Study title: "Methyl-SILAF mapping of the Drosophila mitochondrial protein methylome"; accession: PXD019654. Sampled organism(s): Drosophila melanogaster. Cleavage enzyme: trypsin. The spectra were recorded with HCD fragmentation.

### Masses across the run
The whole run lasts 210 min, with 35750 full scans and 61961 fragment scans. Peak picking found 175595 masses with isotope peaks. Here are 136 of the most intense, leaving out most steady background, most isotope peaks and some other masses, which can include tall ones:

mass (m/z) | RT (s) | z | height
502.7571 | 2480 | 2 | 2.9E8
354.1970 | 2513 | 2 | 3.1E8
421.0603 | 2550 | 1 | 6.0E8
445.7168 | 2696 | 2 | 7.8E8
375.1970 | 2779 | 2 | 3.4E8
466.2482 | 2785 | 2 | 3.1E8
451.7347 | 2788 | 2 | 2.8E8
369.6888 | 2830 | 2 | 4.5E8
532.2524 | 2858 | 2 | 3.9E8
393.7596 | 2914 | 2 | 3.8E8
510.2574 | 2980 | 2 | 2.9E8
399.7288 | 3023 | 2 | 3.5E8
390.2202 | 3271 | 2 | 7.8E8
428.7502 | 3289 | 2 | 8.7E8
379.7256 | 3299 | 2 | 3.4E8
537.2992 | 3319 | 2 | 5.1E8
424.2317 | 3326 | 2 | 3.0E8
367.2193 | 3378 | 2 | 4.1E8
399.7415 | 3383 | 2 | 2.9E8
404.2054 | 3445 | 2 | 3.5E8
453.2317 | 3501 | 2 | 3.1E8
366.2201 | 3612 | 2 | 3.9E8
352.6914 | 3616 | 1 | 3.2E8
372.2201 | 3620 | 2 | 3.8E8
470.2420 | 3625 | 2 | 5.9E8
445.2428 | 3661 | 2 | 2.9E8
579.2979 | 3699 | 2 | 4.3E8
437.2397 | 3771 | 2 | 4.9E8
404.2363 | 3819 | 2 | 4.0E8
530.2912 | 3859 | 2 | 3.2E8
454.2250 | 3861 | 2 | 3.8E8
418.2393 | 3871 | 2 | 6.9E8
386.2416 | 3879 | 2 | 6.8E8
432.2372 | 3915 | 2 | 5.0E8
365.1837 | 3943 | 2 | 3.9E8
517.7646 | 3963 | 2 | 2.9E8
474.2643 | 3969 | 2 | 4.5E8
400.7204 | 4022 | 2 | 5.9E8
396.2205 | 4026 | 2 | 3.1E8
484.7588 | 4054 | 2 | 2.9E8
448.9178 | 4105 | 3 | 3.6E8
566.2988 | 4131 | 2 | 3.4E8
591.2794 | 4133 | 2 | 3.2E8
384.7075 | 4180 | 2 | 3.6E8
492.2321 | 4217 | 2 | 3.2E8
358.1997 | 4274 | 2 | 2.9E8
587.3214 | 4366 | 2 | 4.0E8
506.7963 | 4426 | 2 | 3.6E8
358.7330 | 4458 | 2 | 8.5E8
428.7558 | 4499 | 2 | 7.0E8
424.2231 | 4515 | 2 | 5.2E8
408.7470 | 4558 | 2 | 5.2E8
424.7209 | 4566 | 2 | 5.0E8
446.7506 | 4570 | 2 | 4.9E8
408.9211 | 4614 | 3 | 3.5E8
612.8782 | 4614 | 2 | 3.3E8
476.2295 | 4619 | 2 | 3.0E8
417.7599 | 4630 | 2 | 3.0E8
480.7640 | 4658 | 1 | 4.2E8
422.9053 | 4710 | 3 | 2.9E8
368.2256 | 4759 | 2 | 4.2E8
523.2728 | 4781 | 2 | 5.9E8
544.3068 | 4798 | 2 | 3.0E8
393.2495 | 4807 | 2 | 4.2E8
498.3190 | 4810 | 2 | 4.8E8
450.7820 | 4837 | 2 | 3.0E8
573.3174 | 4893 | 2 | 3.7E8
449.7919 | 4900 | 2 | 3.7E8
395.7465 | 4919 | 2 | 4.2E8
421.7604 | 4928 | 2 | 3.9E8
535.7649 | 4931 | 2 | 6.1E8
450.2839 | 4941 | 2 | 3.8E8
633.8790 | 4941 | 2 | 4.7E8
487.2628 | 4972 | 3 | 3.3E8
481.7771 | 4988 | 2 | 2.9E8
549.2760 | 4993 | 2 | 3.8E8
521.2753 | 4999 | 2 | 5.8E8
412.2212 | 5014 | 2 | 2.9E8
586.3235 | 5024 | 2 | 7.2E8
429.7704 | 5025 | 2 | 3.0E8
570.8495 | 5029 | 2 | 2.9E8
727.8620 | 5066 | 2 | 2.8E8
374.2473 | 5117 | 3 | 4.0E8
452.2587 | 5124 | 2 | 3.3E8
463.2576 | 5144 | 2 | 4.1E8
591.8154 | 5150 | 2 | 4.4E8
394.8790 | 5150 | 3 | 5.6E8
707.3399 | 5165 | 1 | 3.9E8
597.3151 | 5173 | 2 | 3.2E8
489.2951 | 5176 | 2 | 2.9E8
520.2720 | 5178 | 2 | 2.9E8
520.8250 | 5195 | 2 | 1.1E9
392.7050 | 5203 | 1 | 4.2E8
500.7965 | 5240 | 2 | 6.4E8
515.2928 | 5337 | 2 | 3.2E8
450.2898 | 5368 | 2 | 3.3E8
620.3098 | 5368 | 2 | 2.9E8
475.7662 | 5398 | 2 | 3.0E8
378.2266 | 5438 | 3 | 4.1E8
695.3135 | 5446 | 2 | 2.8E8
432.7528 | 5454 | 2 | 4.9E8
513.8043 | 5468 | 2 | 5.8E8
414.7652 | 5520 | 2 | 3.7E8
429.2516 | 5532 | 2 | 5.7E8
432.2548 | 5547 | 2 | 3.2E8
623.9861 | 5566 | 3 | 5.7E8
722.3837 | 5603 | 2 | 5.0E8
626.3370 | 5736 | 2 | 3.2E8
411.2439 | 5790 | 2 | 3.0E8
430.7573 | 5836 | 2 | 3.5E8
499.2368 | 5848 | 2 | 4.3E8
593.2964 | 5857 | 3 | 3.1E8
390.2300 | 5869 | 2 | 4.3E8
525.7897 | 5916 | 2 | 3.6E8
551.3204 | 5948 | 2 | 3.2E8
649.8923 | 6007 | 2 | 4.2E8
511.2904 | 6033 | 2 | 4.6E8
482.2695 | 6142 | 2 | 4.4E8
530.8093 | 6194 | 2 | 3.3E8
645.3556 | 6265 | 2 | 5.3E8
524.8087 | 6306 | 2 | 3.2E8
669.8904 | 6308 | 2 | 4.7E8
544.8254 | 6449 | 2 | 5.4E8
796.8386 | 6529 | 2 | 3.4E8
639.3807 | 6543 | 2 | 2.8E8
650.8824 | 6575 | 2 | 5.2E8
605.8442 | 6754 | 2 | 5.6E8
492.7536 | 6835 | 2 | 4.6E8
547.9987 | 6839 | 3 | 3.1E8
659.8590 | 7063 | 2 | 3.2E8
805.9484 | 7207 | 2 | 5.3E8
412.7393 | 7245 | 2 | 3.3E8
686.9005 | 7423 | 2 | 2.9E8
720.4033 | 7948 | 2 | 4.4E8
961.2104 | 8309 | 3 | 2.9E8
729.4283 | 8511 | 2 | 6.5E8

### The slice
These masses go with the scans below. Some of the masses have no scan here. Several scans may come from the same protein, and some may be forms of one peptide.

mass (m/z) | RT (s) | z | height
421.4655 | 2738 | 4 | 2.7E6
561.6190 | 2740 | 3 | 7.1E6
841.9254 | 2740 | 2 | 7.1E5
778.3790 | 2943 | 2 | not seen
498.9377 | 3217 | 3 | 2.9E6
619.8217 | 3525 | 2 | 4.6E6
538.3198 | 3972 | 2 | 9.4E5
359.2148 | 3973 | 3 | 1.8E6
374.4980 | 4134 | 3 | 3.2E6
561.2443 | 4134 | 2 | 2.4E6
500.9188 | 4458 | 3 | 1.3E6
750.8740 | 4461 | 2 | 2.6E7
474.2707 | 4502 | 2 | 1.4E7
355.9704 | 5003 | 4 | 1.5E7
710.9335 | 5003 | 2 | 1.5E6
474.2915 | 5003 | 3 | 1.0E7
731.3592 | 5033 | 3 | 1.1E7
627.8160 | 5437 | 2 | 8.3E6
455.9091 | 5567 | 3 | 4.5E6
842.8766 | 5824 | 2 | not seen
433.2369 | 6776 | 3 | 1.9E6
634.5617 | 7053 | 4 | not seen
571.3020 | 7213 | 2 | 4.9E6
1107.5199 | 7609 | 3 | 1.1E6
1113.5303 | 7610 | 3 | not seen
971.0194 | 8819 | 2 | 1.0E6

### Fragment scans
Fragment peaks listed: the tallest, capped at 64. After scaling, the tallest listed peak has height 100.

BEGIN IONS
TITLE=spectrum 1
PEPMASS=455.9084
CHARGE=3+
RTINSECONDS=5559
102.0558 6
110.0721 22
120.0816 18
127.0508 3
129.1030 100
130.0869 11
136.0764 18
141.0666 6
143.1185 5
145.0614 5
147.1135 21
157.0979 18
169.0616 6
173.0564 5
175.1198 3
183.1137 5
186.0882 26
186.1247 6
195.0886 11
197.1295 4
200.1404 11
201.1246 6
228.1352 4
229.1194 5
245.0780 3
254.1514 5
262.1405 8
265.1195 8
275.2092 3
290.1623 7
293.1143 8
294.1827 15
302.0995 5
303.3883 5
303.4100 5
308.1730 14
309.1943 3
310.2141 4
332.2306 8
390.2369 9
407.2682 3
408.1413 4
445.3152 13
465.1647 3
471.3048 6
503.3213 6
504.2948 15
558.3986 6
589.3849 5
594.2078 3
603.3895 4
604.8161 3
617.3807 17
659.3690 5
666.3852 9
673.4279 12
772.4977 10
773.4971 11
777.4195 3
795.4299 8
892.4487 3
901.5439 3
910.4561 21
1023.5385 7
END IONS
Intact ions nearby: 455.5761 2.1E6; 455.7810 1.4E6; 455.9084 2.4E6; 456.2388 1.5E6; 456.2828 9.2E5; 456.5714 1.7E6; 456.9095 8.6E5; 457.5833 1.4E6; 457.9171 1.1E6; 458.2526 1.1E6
Explained peaks:
y(1) +K 147.1135
y(2) +D 262.1405
y(3) +K 390.2369
y(4) +L 503.3213
y(5) +Y 666.3852
y(6) +E 795.4299
y(7) +D 910.4561
y(8) +I 1023.5385
y(10)^2 +AN 604.8161
b(2) +GV 157.0979
b(3) +A 228.1352
y(1)-NH3 130.0869
y(6)-H2O 777.4195
y(7)-H2O 892.4487
a(2) 129.1030
a(3) 200.1404
int(AN) 186.0882
int(ID-CO) 201.1246
int(ID) 229.1194
int(DE) 245.0780
int(EY-CO) 265.1195
int(EY) 293.1143
int(DEY) 408.1413
immonium E 102.0558
immonium Y 136.0764
Matches:
1. GVANIDEYLKDK isolated at M+1, high, 99%

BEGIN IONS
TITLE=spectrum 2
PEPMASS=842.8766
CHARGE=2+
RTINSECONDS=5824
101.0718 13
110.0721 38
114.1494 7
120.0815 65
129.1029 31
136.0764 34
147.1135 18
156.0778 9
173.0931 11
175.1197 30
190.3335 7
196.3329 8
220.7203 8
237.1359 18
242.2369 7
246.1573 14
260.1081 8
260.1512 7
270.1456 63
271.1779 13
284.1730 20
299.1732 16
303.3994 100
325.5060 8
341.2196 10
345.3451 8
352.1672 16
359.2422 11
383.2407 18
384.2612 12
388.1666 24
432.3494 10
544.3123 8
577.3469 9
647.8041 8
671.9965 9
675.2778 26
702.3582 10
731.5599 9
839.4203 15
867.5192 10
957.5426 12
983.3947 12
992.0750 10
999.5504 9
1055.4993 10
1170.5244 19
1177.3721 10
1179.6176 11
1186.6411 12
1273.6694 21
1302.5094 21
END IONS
Explained peaks:
y(1) +K 147.1135
y(2) +H 284.1730
y(3) +V 383.2407
y(6) +GFD 702.3582
y(7) +H 839.4203
y(9) +TD 1055.4993
y(10) +D 1170.5244
b(3) +FGF 352.1672
b(8) 983.3947
b(11) +GFD 1302.5094
y(1)-H2O 129.1029
immonium H 110.0721
immonium F 120.0815
immonium Y 136.0764
Matches:
1. FGFYDTDHGFDVHK, high, 99%

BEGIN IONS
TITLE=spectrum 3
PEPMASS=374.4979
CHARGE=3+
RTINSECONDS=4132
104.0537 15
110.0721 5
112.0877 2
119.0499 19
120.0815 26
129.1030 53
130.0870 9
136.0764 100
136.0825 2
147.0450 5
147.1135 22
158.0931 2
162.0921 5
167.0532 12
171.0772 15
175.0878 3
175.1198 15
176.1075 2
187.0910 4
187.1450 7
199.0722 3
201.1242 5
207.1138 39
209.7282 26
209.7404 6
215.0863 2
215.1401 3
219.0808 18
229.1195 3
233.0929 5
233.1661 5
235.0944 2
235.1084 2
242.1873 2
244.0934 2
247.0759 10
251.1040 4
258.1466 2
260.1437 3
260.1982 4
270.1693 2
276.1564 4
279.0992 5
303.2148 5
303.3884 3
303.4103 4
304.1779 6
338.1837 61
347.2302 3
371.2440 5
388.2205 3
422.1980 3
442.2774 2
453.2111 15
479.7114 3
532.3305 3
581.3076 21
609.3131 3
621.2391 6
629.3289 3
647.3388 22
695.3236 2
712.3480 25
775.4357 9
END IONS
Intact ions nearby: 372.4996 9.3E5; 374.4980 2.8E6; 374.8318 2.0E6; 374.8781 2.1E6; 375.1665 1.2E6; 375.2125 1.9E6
Explained peaks:
y(1) +R 175.1198
y(2) +Y 338.1837
y(3) +D 453.2111
y(4) +K 581.3076
y(5) +M 712.3480
y(6)^2 +M 422.1980
y(7)^2 +D 479.7114
b(2) +YD 279.0992
y(1)-NH3 158.0931
y(5)-NH3 695.3236
a(2) 251.1040
immonium M 104.0537
immonium R-NH3 112.0877
immonium Y 136.0764
Matches:
1. YDMMKDYR, high, 99%

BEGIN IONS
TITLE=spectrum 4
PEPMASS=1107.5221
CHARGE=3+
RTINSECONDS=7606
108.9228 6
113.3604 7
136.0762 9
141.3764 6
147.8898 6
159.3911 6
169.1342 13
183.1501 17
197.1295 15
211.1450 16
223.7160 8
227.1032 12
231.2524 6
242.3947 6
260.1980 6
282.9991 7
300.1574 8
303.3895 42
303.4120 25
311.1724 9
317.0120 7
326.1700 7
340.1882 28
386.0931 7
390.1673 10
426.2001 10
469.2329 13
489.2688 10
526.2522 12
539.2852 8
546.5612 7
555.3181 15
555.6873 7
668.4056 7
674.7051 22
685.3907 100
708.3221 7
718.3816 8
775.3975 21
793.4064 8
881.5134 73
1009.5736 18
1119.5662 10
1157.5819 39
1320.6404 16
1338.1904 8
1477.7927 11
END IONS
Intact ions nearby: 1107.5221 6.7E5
Explained peaks:
y(2) +IK 260.1980
y(4) +ND 489.2688
y(6) +PV 685.3907
y(8) +PV 881.5134
y(10) +GA 1009.5736
y(14) 1477.7927
b(3) +DAL 300.1574
b(5) +PE 526.2522
int(PVN) 311.1724
int(LPE) 340.1882
int(PEY) 390.1673
int(PVND) 426.2001
int(EPLE) 469.2329
int(PVNDI) 539.2852
immonium Y 136.0762
Matches:
1. DALPEYSTFDENMEAEPLEEGAPVPVNDIK isolated at M+1, fairly high, 85%

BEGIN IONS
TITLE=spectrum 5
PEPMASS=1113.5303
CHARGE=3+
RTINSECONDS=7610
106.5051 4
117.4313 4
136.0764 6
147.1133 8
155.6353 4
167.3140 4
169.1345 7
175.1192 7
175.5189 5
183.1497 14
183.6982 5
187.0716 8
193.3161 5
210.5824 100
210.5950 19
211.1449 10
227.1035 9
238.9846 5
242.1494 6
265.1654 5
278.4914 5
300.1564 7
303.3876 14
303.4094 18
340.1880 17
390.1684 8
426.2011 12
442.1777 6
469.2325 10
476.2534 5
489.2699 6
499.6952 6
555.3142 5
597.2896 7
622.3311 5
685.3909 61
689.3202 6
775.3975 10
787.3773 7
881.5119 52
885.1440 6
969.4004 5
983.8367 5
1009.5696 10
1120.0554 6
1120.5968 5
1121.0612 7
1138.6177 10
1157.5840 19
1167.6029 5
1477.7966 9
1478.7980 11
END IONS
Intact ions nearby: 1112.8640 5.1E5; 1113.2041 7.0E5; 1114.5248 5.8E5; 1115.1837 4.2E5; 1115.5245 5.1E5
Explained peaks:
y(1) +K 147.1133
y(4) +NDI 489.2699
y(6) +PV 685.3909
y(8) +PV 881.5119
y(10) +GA 1009.5696
y(11) +E 1138.6177
y(14) +PLE 1477.7966
b(2) +DA 187.0716
b(3) +L 300.1564
b(6) +PEY 689.3202
y(11)-H2O 1120.5968
int(LPE) 340.1880
int(PEY) 390.1684
int(PVND) 426.2011
int(EPLE) 469.2325
int(PLEEGA) 597.2896
immonium Y 136.0764
y(14) M+1 1478.7980
Matches:
1. DALPEYSTFDENM[+15.9949]EAEPLEEGAPVPVNDIK isolated at M+3, medium, 80%
2. DALPEYSTFDEN[+0.9840]M[+15.9949]EAEPLEEGAPVPVNDIK isolated at M+2, very low, 5%
The extra dalton could be deamidation or an isotope peak.

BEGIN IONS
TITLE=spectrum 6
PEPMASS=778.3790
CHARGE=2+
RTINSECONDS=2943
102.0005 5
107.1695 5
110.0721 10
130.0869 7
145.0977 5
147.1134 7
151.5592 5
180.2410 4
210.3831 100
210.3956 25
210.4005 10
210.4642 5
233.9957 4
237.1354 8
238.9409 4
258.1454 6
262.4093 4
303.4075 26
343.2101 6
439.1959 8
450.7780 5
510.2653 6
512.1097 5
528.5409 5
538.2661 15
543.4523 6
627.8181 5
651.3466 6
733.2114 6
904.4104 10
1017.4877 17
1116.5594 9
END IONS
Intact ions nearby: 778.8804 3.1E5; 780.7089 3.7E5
Explained peaks:
y(1) +K 147.1134
y(7) 904.4104
y(8) +I 1017.4877
y(9) +V 1116.5594
b(4) 439.1959
b(5) +V 538.2661
b(6) +I 651.3466
y(1)-NH3 130.0869
y(2)-NH3 258.1454
a(2) 145.0977
immonium H 110.0721
Matches:
1. TAEHVIENQEEQK isolated at M+1, fairly high, 90%

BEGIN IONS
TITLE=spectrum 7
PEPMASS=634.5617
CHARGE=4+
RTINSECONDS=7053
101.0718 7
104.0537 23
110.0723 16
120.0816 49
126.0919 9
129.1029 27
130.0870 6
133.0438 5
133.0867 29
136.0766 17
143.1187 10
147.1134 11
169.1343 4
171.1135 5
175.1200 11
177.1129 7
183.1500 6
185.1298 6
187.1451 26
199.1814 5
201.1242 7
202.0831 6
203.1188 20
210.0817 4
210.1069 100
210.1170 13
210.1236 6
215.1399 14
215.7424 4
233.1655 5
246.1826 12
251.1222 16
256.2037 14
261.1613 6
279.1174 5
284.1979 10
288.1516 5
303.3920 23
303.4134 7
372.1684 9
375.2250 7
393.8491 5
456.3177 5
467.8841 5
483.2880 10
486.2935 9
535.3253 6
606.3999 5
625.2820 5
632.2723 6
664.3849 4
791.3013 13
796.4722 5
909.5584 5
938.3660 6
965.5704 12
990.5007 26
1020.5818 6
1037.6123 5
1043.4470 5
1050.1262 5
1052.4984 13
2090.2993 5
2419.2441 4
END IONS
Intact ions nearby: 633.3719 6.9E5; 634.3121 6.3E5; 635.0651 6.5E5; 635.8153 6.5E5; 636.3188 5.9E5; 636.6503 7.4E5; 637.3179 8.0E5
Explained peaks:
y(2) +KV 246.1826
y(7) 796.4722
y(8) +L 909.5584
y(9) +Q 1037.6123
b(3) +AYH 372.1684
b(7) 791.3013
b(8) +F 938.3660
y(9)-NH3 1020.5818
immonium Q 101.0718
immonium M 104.0537
immonium H 110.0723
immonium F 120.0816
immonium C(cam) 133.0438
immonium Y 136.0766
Matches:
1. AYHAGMC[+57.0215]FMNSNLQLVQHSVKV isolated at M+1, fairly high, 85%

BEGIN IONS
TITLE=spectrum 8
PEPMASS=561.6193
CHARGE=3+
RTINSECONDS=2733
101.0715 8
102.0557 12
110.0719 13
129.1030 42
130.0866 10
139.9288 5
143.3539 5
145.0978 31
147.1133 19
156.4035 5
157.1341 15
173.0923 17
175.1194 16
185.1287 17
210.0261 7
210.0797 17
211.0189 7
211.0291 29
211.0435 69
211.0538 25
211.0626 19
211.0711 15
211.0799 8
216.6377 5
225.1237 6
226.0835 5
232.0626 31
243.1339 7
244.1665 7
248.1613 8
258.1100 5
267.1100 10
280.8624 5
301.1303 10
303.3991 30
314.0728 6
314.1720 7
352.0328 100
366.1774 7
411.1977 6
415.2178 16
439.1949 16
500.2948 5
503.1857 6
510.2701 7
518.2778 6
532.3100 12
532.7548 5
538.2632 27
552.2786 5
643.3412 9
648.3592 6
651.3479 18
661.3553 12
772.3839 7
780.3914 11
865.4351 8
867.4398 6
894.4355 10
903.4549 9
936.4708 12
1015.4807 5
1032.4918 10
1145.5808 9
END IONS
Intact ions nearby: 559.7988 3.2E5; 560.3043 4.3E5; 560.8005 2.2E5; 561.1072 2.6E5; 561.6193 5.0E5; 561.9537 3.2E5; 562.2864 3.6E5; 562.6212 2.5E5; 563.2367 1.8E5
Explained peaks:
y(1) +K 147.1133
y(4) +EQK 532.3100
y(5) +E 661.3553
y(7) +NQ 903.4549
y(8) +E 1032.4918
y(9) +I 1145.5808
b(2) +TA 173.0923
b(4) +EH 439.1949
b(5) +V 538.2632
b(6) +I 651.3479
b(7) +E 780.3914
b(8) +N 894.4355
y(1)-H2O 129.1030
y(1)-NH3 130.0866
y(5)-H2O 643.3412
y(6)-NH3 772.3839
y(8)-NH3 1015.4807
a(2) 145.0978
a(4) 411.1977
a(5) 510.2701
int(EHV) 366.1774
immonium Q 101.0715
immonium E 102.0557
immonium H 110.0719
Matches:
1. TAEHVIENQEEQKK, high, 99%

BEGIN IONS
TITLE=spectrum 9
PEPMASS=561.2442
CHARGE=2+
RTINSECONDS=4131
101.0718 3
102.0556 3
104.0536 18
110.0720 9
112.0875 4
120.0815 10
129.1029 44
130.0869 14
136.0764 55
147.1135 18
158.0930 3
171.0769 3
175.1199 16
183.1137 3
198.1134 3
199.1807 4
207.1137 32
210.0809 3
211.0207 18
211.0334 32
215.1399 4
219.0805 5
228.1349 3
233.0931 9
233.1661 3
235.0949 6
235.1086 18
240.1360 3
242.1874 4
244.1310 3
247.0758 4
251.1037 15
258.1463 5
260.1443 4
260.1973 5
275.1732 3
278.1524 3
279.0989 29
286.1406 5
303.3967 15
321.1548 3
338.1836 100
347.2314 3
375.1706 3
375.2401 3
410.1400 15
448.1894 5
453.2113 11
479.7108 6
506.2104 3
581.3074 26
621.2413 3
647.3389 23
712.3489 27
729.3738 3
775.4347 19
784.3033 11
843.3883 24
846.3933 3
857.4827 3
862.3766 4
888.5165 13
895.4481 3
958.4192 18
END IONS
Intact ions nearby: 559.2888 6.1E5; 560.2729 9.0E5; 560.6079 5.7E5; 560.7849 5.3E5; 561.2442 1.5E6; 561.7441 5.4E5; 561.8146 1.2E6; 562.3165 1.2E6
Same neutral mass as scan 3, at another charge and at about the same time. Recurring here: that scan's b(2), y(1), y(2), y(3), y(4), y(5) and y(7)^2.
Explained peaks:
y(1) +R 175.1199
y(2) +Y 338.1836
y(3) +D 453.2113
y(4) +K 581.3074
y(5) +M 712.3489
y(6) +M 843.3883
y(7) +D 958.4192
y(7)^2 479.7108
b(2) +YD 279.0989
b(3) +M 410.1400
b(6) +MKD 784.3033
y(1)-NH3 158.0930
y(2)-NH3 321.1548
a(2) 251.1037
int(DM-CO) 219.0805
int(KD) 244.1310
int(DM) 247.0758
int(MK) 260.1443
int(MKD) 375.1706
int(DMMK) 506.2104
immonium M 104.0536
immonium R-NH3 112.0875
immonium Y 136.0764
Matches:
1. YDMMKDYR, high, 99%
Apparently also in the isolation window: SFLKGNESLK/2 at m/z 561.81, with y(1) 147.1135, b(2) 235.1086, y(2) 260.1973, y(3) 347.2314, y(6) 647.3389, y(7) 775.4347, y(8) 888.5165

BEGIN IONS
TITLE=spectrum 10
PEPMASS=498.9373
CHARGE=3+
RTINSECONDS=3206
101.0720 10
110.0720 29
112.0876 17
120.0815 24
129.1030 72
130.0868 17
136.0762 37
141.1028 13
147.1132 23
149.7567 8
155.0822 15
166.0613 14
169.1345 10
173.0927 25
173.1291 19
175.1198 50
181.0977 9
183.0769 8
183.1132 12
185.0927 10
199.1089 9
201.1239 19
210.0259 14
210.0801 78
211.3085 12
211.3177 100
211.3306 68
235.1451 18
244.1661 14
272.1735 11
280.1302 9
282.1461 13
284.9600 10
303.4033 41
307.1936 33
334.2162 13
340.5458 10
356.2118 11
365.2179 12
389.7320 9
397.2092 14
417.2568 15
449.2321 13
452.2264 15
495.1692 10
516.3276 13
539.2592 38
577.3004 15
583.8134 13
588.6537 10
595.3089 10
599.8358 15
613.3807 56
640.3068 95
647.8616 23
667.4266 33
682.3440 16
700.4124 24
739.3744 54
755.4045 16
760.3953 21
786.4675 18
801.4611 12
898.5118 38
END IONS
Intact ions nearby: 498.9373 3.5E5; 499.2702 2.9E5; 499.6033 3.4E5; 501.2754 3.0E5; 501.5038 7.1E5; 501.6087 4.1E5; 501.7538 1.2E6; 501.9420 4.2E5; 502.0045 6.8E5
Explained peaks:
y(1) +K 147.1132
y(3) +NR 417.2568
y(4) +V 516.3276
y(5) +P 613.3807
y(5)^2 307.1936
y(6) +S 700.4124
y(7) +T 801.4611
y(8) +P 898.5118
y(12)^2 647.8616
y(1)-H2O 129.1030
y(1)-NH3 130.0868
b(2)-H2O 183.0769
b(3)-H2O 280.1302
a(2) 173.0927
immonium R-NH3 112.0876
Matches:
1. EAPPTTPTSPVNRK, high, 99%

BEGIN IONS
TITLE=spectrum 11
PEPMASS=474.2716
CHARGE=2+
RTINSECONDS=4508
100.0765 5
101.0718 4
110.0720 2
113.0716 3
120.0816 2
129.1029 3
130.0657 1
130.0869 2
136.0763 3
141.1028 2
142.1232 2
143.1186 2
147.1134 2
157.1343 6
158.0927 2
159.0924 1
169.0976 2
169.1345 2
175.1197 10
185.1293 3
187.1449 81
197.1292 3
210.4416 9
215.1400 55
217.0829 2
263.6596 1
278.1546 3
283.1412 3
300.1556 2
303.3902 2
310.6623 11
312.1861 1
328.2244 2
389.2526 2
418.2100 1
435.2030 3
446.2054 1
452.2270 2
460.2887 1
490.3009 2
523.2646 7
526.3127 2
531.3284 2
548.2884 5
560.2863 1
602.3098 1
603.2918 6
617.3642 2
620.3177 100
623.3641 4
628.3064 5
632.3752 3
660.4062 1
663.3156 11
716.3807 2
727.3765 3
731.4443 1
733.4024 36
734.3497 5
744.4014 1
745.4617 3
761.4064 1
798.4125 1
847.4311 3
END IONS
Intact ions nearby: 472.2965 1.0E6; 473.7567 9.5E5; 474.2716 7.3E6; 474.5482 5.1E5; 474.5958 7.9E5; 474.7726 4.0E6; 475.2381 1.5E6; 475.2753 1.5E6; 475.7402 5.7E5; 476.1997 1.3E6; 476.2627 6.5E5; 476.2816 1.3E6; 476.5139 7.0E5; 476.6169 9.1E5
Explained peaks:
y(1) +R 175.1197
y(3) +NY 452.2270
y(4) +A 523.2646
y(5) +P 620.3177
y(5)^2 310.6623
y(6) +I 733.4024
b(2) +TI 215.1400
b(3) +I 328.2244
y(1)-NH3 158.0927
y(3)-NH3 435.2030
y(5)-NH3 603.2918
y(6)-NH3 716.3807
b(2)-H2O 197.1292
a(2) 187.1449
int(PA-CO) 141.1028
int(PA) 169.0976
int(PAN) 283.1412
int(PANY) 446.2054
immonium Y 136.0763
Matches:
1. TIIPANYR, high, 99%

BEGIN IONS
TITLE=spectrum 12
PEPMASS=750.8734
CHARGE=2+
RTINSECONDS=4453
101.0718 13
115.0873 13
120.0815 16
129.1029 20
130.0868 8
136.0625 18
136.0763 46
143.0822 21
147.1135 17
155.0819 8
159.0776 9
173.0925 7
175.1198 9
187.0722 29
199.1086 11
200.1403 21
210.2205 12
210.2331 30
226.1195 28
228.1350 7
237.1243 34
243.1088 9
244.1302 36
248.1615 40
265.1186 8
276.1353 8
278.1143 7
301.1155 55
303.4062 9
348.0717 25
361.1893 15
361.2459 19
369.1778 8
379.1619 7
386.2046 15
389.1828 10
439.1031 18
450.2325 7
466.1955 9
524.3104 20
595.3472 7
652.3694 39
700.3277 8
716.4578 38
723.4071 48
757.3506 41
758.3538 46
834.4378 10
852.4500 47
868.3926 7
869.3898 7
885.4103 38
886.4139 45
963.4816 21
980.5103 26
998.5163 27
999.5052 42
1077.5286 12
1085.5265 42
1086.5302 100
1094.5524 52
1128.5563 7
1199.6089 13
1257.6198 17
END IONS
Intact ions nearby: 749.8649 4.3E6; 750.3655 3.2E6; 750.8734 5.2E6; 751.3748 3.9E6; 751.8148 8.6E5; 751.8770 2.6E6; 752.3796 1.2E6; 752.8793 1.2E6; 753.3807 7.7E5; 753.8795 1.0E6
Explained peaks:
y(1) +K 147.1135
y(2) +T 248.1615
y(3) +I 361.2459
y(4) +Y 524.3104
y(5) +A 595.3472
y(6) +G 652.3694
y(7) +A 723.4071
y(8) +E 852.4500
y(9) +Q 980.5103
y(10) +N 1094.5524
y(11) +Y 1257.6198
b(2) +AA 143.0822
b(3) +T 244.1302
y(1)-H2O 129.1029
y(1)-NH3 130.0868
y(8)-H2O 834.4378
y(9)-NH3 963.4816
y(10)-NH3 1077.5286
b(3)-H2O 226.1195
b(4)-H2O 389.1828
a(2) 115.0873
int(TYN) 379.1619
immonium Q 101.0718
immonium Y 136.0763
Matches:
1. AATYNQEAGAYITK, high, 99%

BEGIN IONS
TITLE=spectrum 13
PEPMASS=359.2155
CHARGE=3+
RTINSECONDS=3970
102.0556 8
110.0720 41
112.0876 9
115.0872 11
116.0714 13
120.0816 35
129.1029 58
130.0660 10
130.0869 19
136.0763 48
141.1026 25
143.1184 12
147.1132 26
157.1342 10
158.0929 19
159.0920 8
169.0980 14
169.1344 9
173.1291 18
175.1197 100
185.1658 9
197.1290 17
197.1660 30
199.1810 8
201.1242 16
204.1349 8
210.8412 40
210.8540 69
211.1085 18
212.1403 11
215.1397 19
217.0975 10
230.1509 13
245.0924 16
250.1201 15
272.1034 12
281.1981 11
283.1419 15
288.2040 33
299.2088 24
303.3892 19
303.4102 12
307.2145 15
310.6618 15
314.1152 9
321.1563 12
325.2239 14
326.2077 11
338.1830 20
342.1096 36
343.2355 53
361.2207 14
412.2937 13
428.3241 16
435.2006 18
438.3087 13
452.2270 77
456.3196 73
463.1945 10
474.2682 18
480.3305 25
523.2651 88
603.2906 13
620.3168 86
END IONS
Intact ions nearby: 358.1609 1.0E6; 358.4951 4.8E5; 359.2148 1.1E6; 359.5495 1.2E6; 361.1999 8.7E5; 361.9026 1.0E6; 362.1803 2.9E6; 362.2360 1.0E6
Against scan 11, this peptide measures about 128.10 Da heavier. Recurring here: that scan's y(1), y(3), y(4), y(5) and y(5)^2. Moved by the same mass: that scan's b(2) to 343.2355 (b(3) here), b(3) to 456.3196 (b(4) here).
Explained peaks:
y(1) +R 175.1197
y(2) +Y 338.1830
y(3) +N 452.2270
y(4) +A 523.2651
y(5) +P 620.3168
y(5)^2 310.6618
y(8)^2 +TII 474.2682
b(2) +KT 230.1509
b(3) +I 343.2355
b(4) +I 456.3196
y(1)-NH3 158.0929
y(2)-NH3 321.1563
y(3)-NH3 435.2006
y(5)-NH3 603.2906
b(2)-H2O 212.1403
b(3)-H2O 325.2239
b(3)-NH3 326.2077
b(4)-H2O 438.3087
b(7)-NH3^2 361.2207
a(4) 428.3241
int(PA-CO) 141.1026
int(PA) 169.0980
int(TI-H2O) 197.1290
int(TI) 215.1397
int(PAN) 283.1419
immonium R-NH3 112.0876
immonium Y 136.0763
Matches:
1. KTIIPANYR, high, 99%

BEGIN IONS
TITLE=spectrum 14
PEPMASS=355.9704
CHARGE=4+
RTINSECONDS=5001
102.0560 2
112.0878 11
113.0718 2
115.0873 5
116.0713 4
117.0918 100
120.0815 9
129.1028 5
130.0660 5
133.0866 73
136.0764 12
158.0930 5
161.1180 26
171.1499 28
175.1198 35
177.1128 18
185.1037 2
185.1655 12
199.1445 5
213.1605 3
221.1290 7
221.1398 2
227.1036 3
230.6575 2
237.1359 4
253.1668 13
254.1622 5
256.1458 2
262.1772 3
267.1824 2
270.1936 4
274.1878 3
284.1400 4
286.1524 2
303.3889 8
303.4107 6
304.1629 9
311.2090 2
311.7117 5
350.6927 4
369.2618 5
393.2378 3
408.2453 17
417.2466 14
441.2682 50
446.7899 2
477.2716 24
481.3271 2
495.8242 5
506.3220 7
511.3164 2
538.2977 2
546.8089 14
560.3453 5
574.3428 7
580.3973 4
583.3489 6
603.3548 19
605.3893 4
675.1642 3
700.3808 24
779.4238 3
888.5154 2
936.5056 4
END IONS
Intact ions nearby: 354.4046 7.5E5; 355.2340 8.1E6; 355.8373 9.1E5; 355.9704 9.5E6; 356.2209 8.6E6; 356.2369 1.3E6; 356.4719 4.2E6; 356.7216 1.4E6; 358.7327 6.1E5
Explained peaks:
y(1) +R 175.1198
y(2) +E 304.1629
y(3) +L 417.2466
y(5) +PW 700.3808
y(5)^2 350.6927
y(7)^2 +PR 477.2716
y(9)^3 +LR 408.2453
y(10)^3 +V 441.2682
b(2) +VV 199.1445
y(1)-NH3 158.0930
y(2)-H2O 286.1524
y(7)-NH3 936.5056
y(8)-NH3^2 546.8089
y(9)-NH3^2 603.3548
b(5)-H2O^2 274.1878
a(2) 171.1499
int(VLR) 369.2618
int(PRPWLE) 779.4238
immonium E 102.0560
immonium R-NH3 112.0878
Matches:
1. VVLRPRPWLER, high, 99%

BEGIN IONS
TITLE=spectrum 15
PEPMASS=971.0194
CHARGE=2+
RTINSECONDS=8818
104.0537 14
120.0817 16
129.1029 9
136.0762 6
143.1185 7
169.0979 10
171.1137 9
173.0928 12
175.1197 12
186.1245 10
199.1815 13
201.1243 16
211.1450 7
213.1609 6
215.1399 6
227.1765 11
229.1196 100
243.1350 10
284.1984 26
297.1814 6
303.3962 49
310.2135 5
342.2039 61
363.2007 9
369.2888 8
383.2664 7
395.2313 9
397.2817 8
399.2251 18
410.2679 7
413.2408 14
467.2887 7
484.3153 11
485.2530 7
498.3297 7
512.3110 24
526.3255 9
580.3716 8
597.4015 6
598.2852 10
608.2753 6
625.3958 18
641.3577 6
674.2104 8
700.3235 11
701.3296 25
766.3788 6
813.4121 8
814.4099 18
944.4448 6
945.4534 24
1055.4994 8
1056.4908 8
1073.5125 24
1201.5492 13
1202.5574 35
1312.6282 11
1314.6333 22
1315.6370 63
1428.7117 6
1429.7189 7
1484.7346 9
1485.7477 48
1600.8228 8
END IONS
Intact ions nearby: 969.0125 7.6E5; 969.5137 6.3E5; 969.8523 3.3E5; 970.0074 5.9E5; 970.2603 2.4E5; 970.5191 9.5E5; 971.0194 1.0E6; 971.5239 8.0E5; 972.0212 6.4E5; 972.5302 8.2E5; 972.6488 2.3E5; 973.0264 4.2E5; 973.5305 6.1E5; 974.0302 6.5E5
Explained peaks: -
Matches: unassigned

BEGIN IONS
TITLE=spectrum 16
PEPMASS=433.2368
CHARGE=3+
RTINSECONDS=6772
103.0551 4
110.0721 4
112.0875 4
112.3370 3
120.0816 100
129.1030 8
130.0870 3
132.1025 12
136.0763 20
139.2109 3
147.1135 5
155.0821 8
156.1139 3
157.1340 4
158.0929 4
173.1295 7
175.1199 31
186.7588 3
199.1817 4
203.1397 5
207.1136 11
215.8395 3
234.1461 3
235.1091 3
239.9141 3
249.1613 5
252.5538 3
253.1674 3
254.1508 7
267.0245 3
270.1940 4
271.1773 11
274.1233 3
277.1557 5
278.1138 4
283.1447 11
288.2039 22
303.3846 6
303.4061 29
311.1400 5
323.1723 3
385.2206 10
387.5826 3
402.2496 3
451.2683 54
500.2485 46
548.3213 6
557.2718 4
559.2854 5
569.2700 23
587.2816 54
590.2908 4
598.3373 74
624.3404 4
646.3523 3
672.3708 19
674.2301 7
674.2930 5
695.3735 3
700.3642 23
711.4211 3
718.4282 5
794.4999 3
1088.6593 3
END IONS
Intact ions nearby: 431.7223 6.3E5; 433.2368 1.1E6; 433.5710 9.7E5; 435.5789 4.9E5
Explained peaks:
y(1) +R 175.1199
y(2) +L 288.2039
y(3) +Y 451.2683
y(4) +F 598.3373
y(5) +L 711.4211
b(2) +RL 270.1940
b(3) +D 385.2206
b(4) +D 500.2485
b(5) +S 587.2816
b(6) +L 700.3642
y(1)-NH3 158.0929
y(2)-NH3 271.1773
b(2)-NH3 253.1674
b(5)-H2O 569.2700
a(5) 559.2854
a(6) 672.3708
int(YL-CO) 249.1613
int(YL) 277.1557
int(FY-CO) 283.1447
int(FY) 311.1400
immonium R-NH3 112.0875
immonium F 120.0816
immonium Y 136.0763
Matches:
1. RLDDSLFYLR, high, 99%

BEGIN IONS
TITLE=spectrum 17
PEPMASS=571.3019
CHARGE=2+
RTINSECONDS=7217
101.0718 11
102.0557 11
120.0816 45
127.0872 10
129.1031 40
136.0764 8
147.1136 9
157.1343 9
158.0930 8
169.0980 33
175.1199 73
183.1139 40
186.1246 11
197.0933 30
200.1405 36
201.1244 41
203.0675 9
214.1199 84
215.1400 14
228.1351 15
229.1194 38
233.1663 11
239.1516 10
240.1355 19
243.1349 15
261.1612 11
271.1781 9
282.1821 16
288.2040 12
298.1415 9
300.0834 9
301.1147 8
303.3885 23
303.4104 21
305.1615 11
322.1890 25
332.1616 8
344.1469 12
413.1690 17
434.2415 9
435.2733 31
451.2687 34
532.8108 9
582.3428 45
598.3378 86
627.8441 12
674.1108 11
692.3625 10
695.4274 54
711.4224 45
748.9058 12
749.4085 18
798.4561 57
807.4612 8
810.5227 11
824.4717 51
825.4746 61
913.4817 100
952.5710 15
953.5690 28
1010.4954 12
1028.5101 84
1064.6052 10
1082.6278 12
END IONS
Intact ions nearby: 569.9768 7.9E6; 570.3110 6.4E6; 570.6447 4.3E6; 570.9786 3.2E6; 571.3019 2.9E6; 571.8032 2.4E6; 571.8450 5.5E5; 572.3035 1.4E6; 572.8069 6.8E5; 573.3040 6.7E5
Compared with scan 16, this peptide measures about 156.10 Da lighter. Recurring here: that scan's y(1), y(2), y(3), y(4) and y(5). Moved by the same mass: scan 16's b(3) to 229.1194 (b(2) here), b(4) to 344.1469 (b(3) here).
Explained peaks:
y(1) +R 175.1199
y(2) +L 288.2040
y(3) +Y 451.2687
y(4) +F 598.3378
y(5) +L 711.4224
y(6) +S 798.4561
y(7) +D 913.4817
y(8) +D 1028.5101
b(2) +LD 229.1194
b(3) +D 344.1469
y(1)-NH3 158.0930
y(2)-NH3 271.1781
y(3)-NH3 434.2415
y(8)-H2O 1010.4954
b(4)-H2O 413.1690
a(2) 201.1244
int(DS) 203.0675
int(LF-CO) 233.1663
int(LF) 261.1612
immonium F 120.0816
immonium Y 136.0764
Matches:
1. LDDSLFYLR, high, 99%
Apparently also in the isolation window: VNLEGDQKELFLFR/3 at m/z 569.98, with b(2) 214.1199, y(2) 322.1890, y(3) 435.2733, y(4) 582.3428, y(5) 695.4274, y(6) 824.4717, y(7) 952.5710

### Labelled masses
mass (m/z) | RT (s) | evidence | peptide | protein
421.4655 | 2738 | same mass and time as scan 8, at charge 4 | TAEHVIENQEEQKK | mRpL19
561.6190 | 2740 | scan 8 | TAEHVIENQEEQKK | mRpL19
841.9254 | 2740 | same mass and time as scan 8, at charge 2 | TAEHVIENQEEQKK | mRpL19
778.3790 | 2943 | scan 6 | TAEHVIENQEEQK isolated at M+1 | mRpL19
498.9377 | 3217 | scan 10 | EAPPTTPTSPVNRK | mRpL19
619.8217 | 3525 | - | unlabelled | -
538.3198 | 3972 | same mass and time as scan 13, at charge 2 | KTIIPANYR | mRpL19
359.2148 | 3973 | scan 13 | KTIIPANYR | mRpL19
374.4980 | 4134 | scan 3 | YDMMKDYR | mRpL19
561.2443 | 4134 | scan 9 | YDMMKDYR | mRpL19
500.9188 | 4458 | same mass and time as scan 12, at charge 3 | AATYNQEAGAYITK | Cpr67Fa1
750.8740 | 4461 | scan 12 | AATYNQEAGAYITK | Cpr67Fa1
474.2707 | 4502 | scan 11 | TIIPANYR | mRpL19
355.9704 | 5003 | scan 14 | VVLRPRPWLER | mRpL19
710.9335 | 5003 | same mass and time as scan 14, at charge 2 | VVLRPRPWLER | mRpL19
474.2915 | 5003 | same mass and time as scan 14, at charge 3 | VVLRPRPWLER | mRpL19
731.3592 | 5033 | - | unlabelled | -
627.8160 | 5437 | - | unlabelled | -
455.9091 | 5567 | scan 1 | GVANIDEYLKDK isolated at M+1 | mRpL19
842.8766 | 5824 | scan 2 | FGFYDTDHGFDVHK | a variant or close relative of Obp99b
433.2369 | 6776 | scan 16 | RLDDSLFYLR | mRpL19
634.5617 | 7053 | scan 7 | AYHAGMC[+57.0215]FMNSNLQLVQHSVKV isolated at M+1 | Obp99b
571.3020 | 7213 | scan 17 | LDDSLFYLR | mRpL19
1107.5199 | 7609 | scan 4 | DALPEYSTFDENMEAEPLEEGAPVPVNDIK isolated at M+1 | mRpL19
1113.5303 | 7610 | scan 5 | DALPEYSTFDENM[+15.9949]EAEPLEEGAPVPVNDIK isolated at M+3 (uncertain) | mRpL19
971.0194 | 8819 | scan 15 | unlabelled | -

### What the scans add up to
- Scans 1, 3, 4, 5, 6, 8, 9, 10, 11, 13, 14, 16 and 17: 11 peptides of Large ribosomal subunit protein bL19m (mRpL19, Q9VHN6). These scans cover residues 28-63, 173-223, 231-242 and 257-264 of its 306 residues.
- Scans 2 and 7: 2 peptides of General odorant-binding protein 99b (Obp99b, Q9VAI6) or of its close relatives.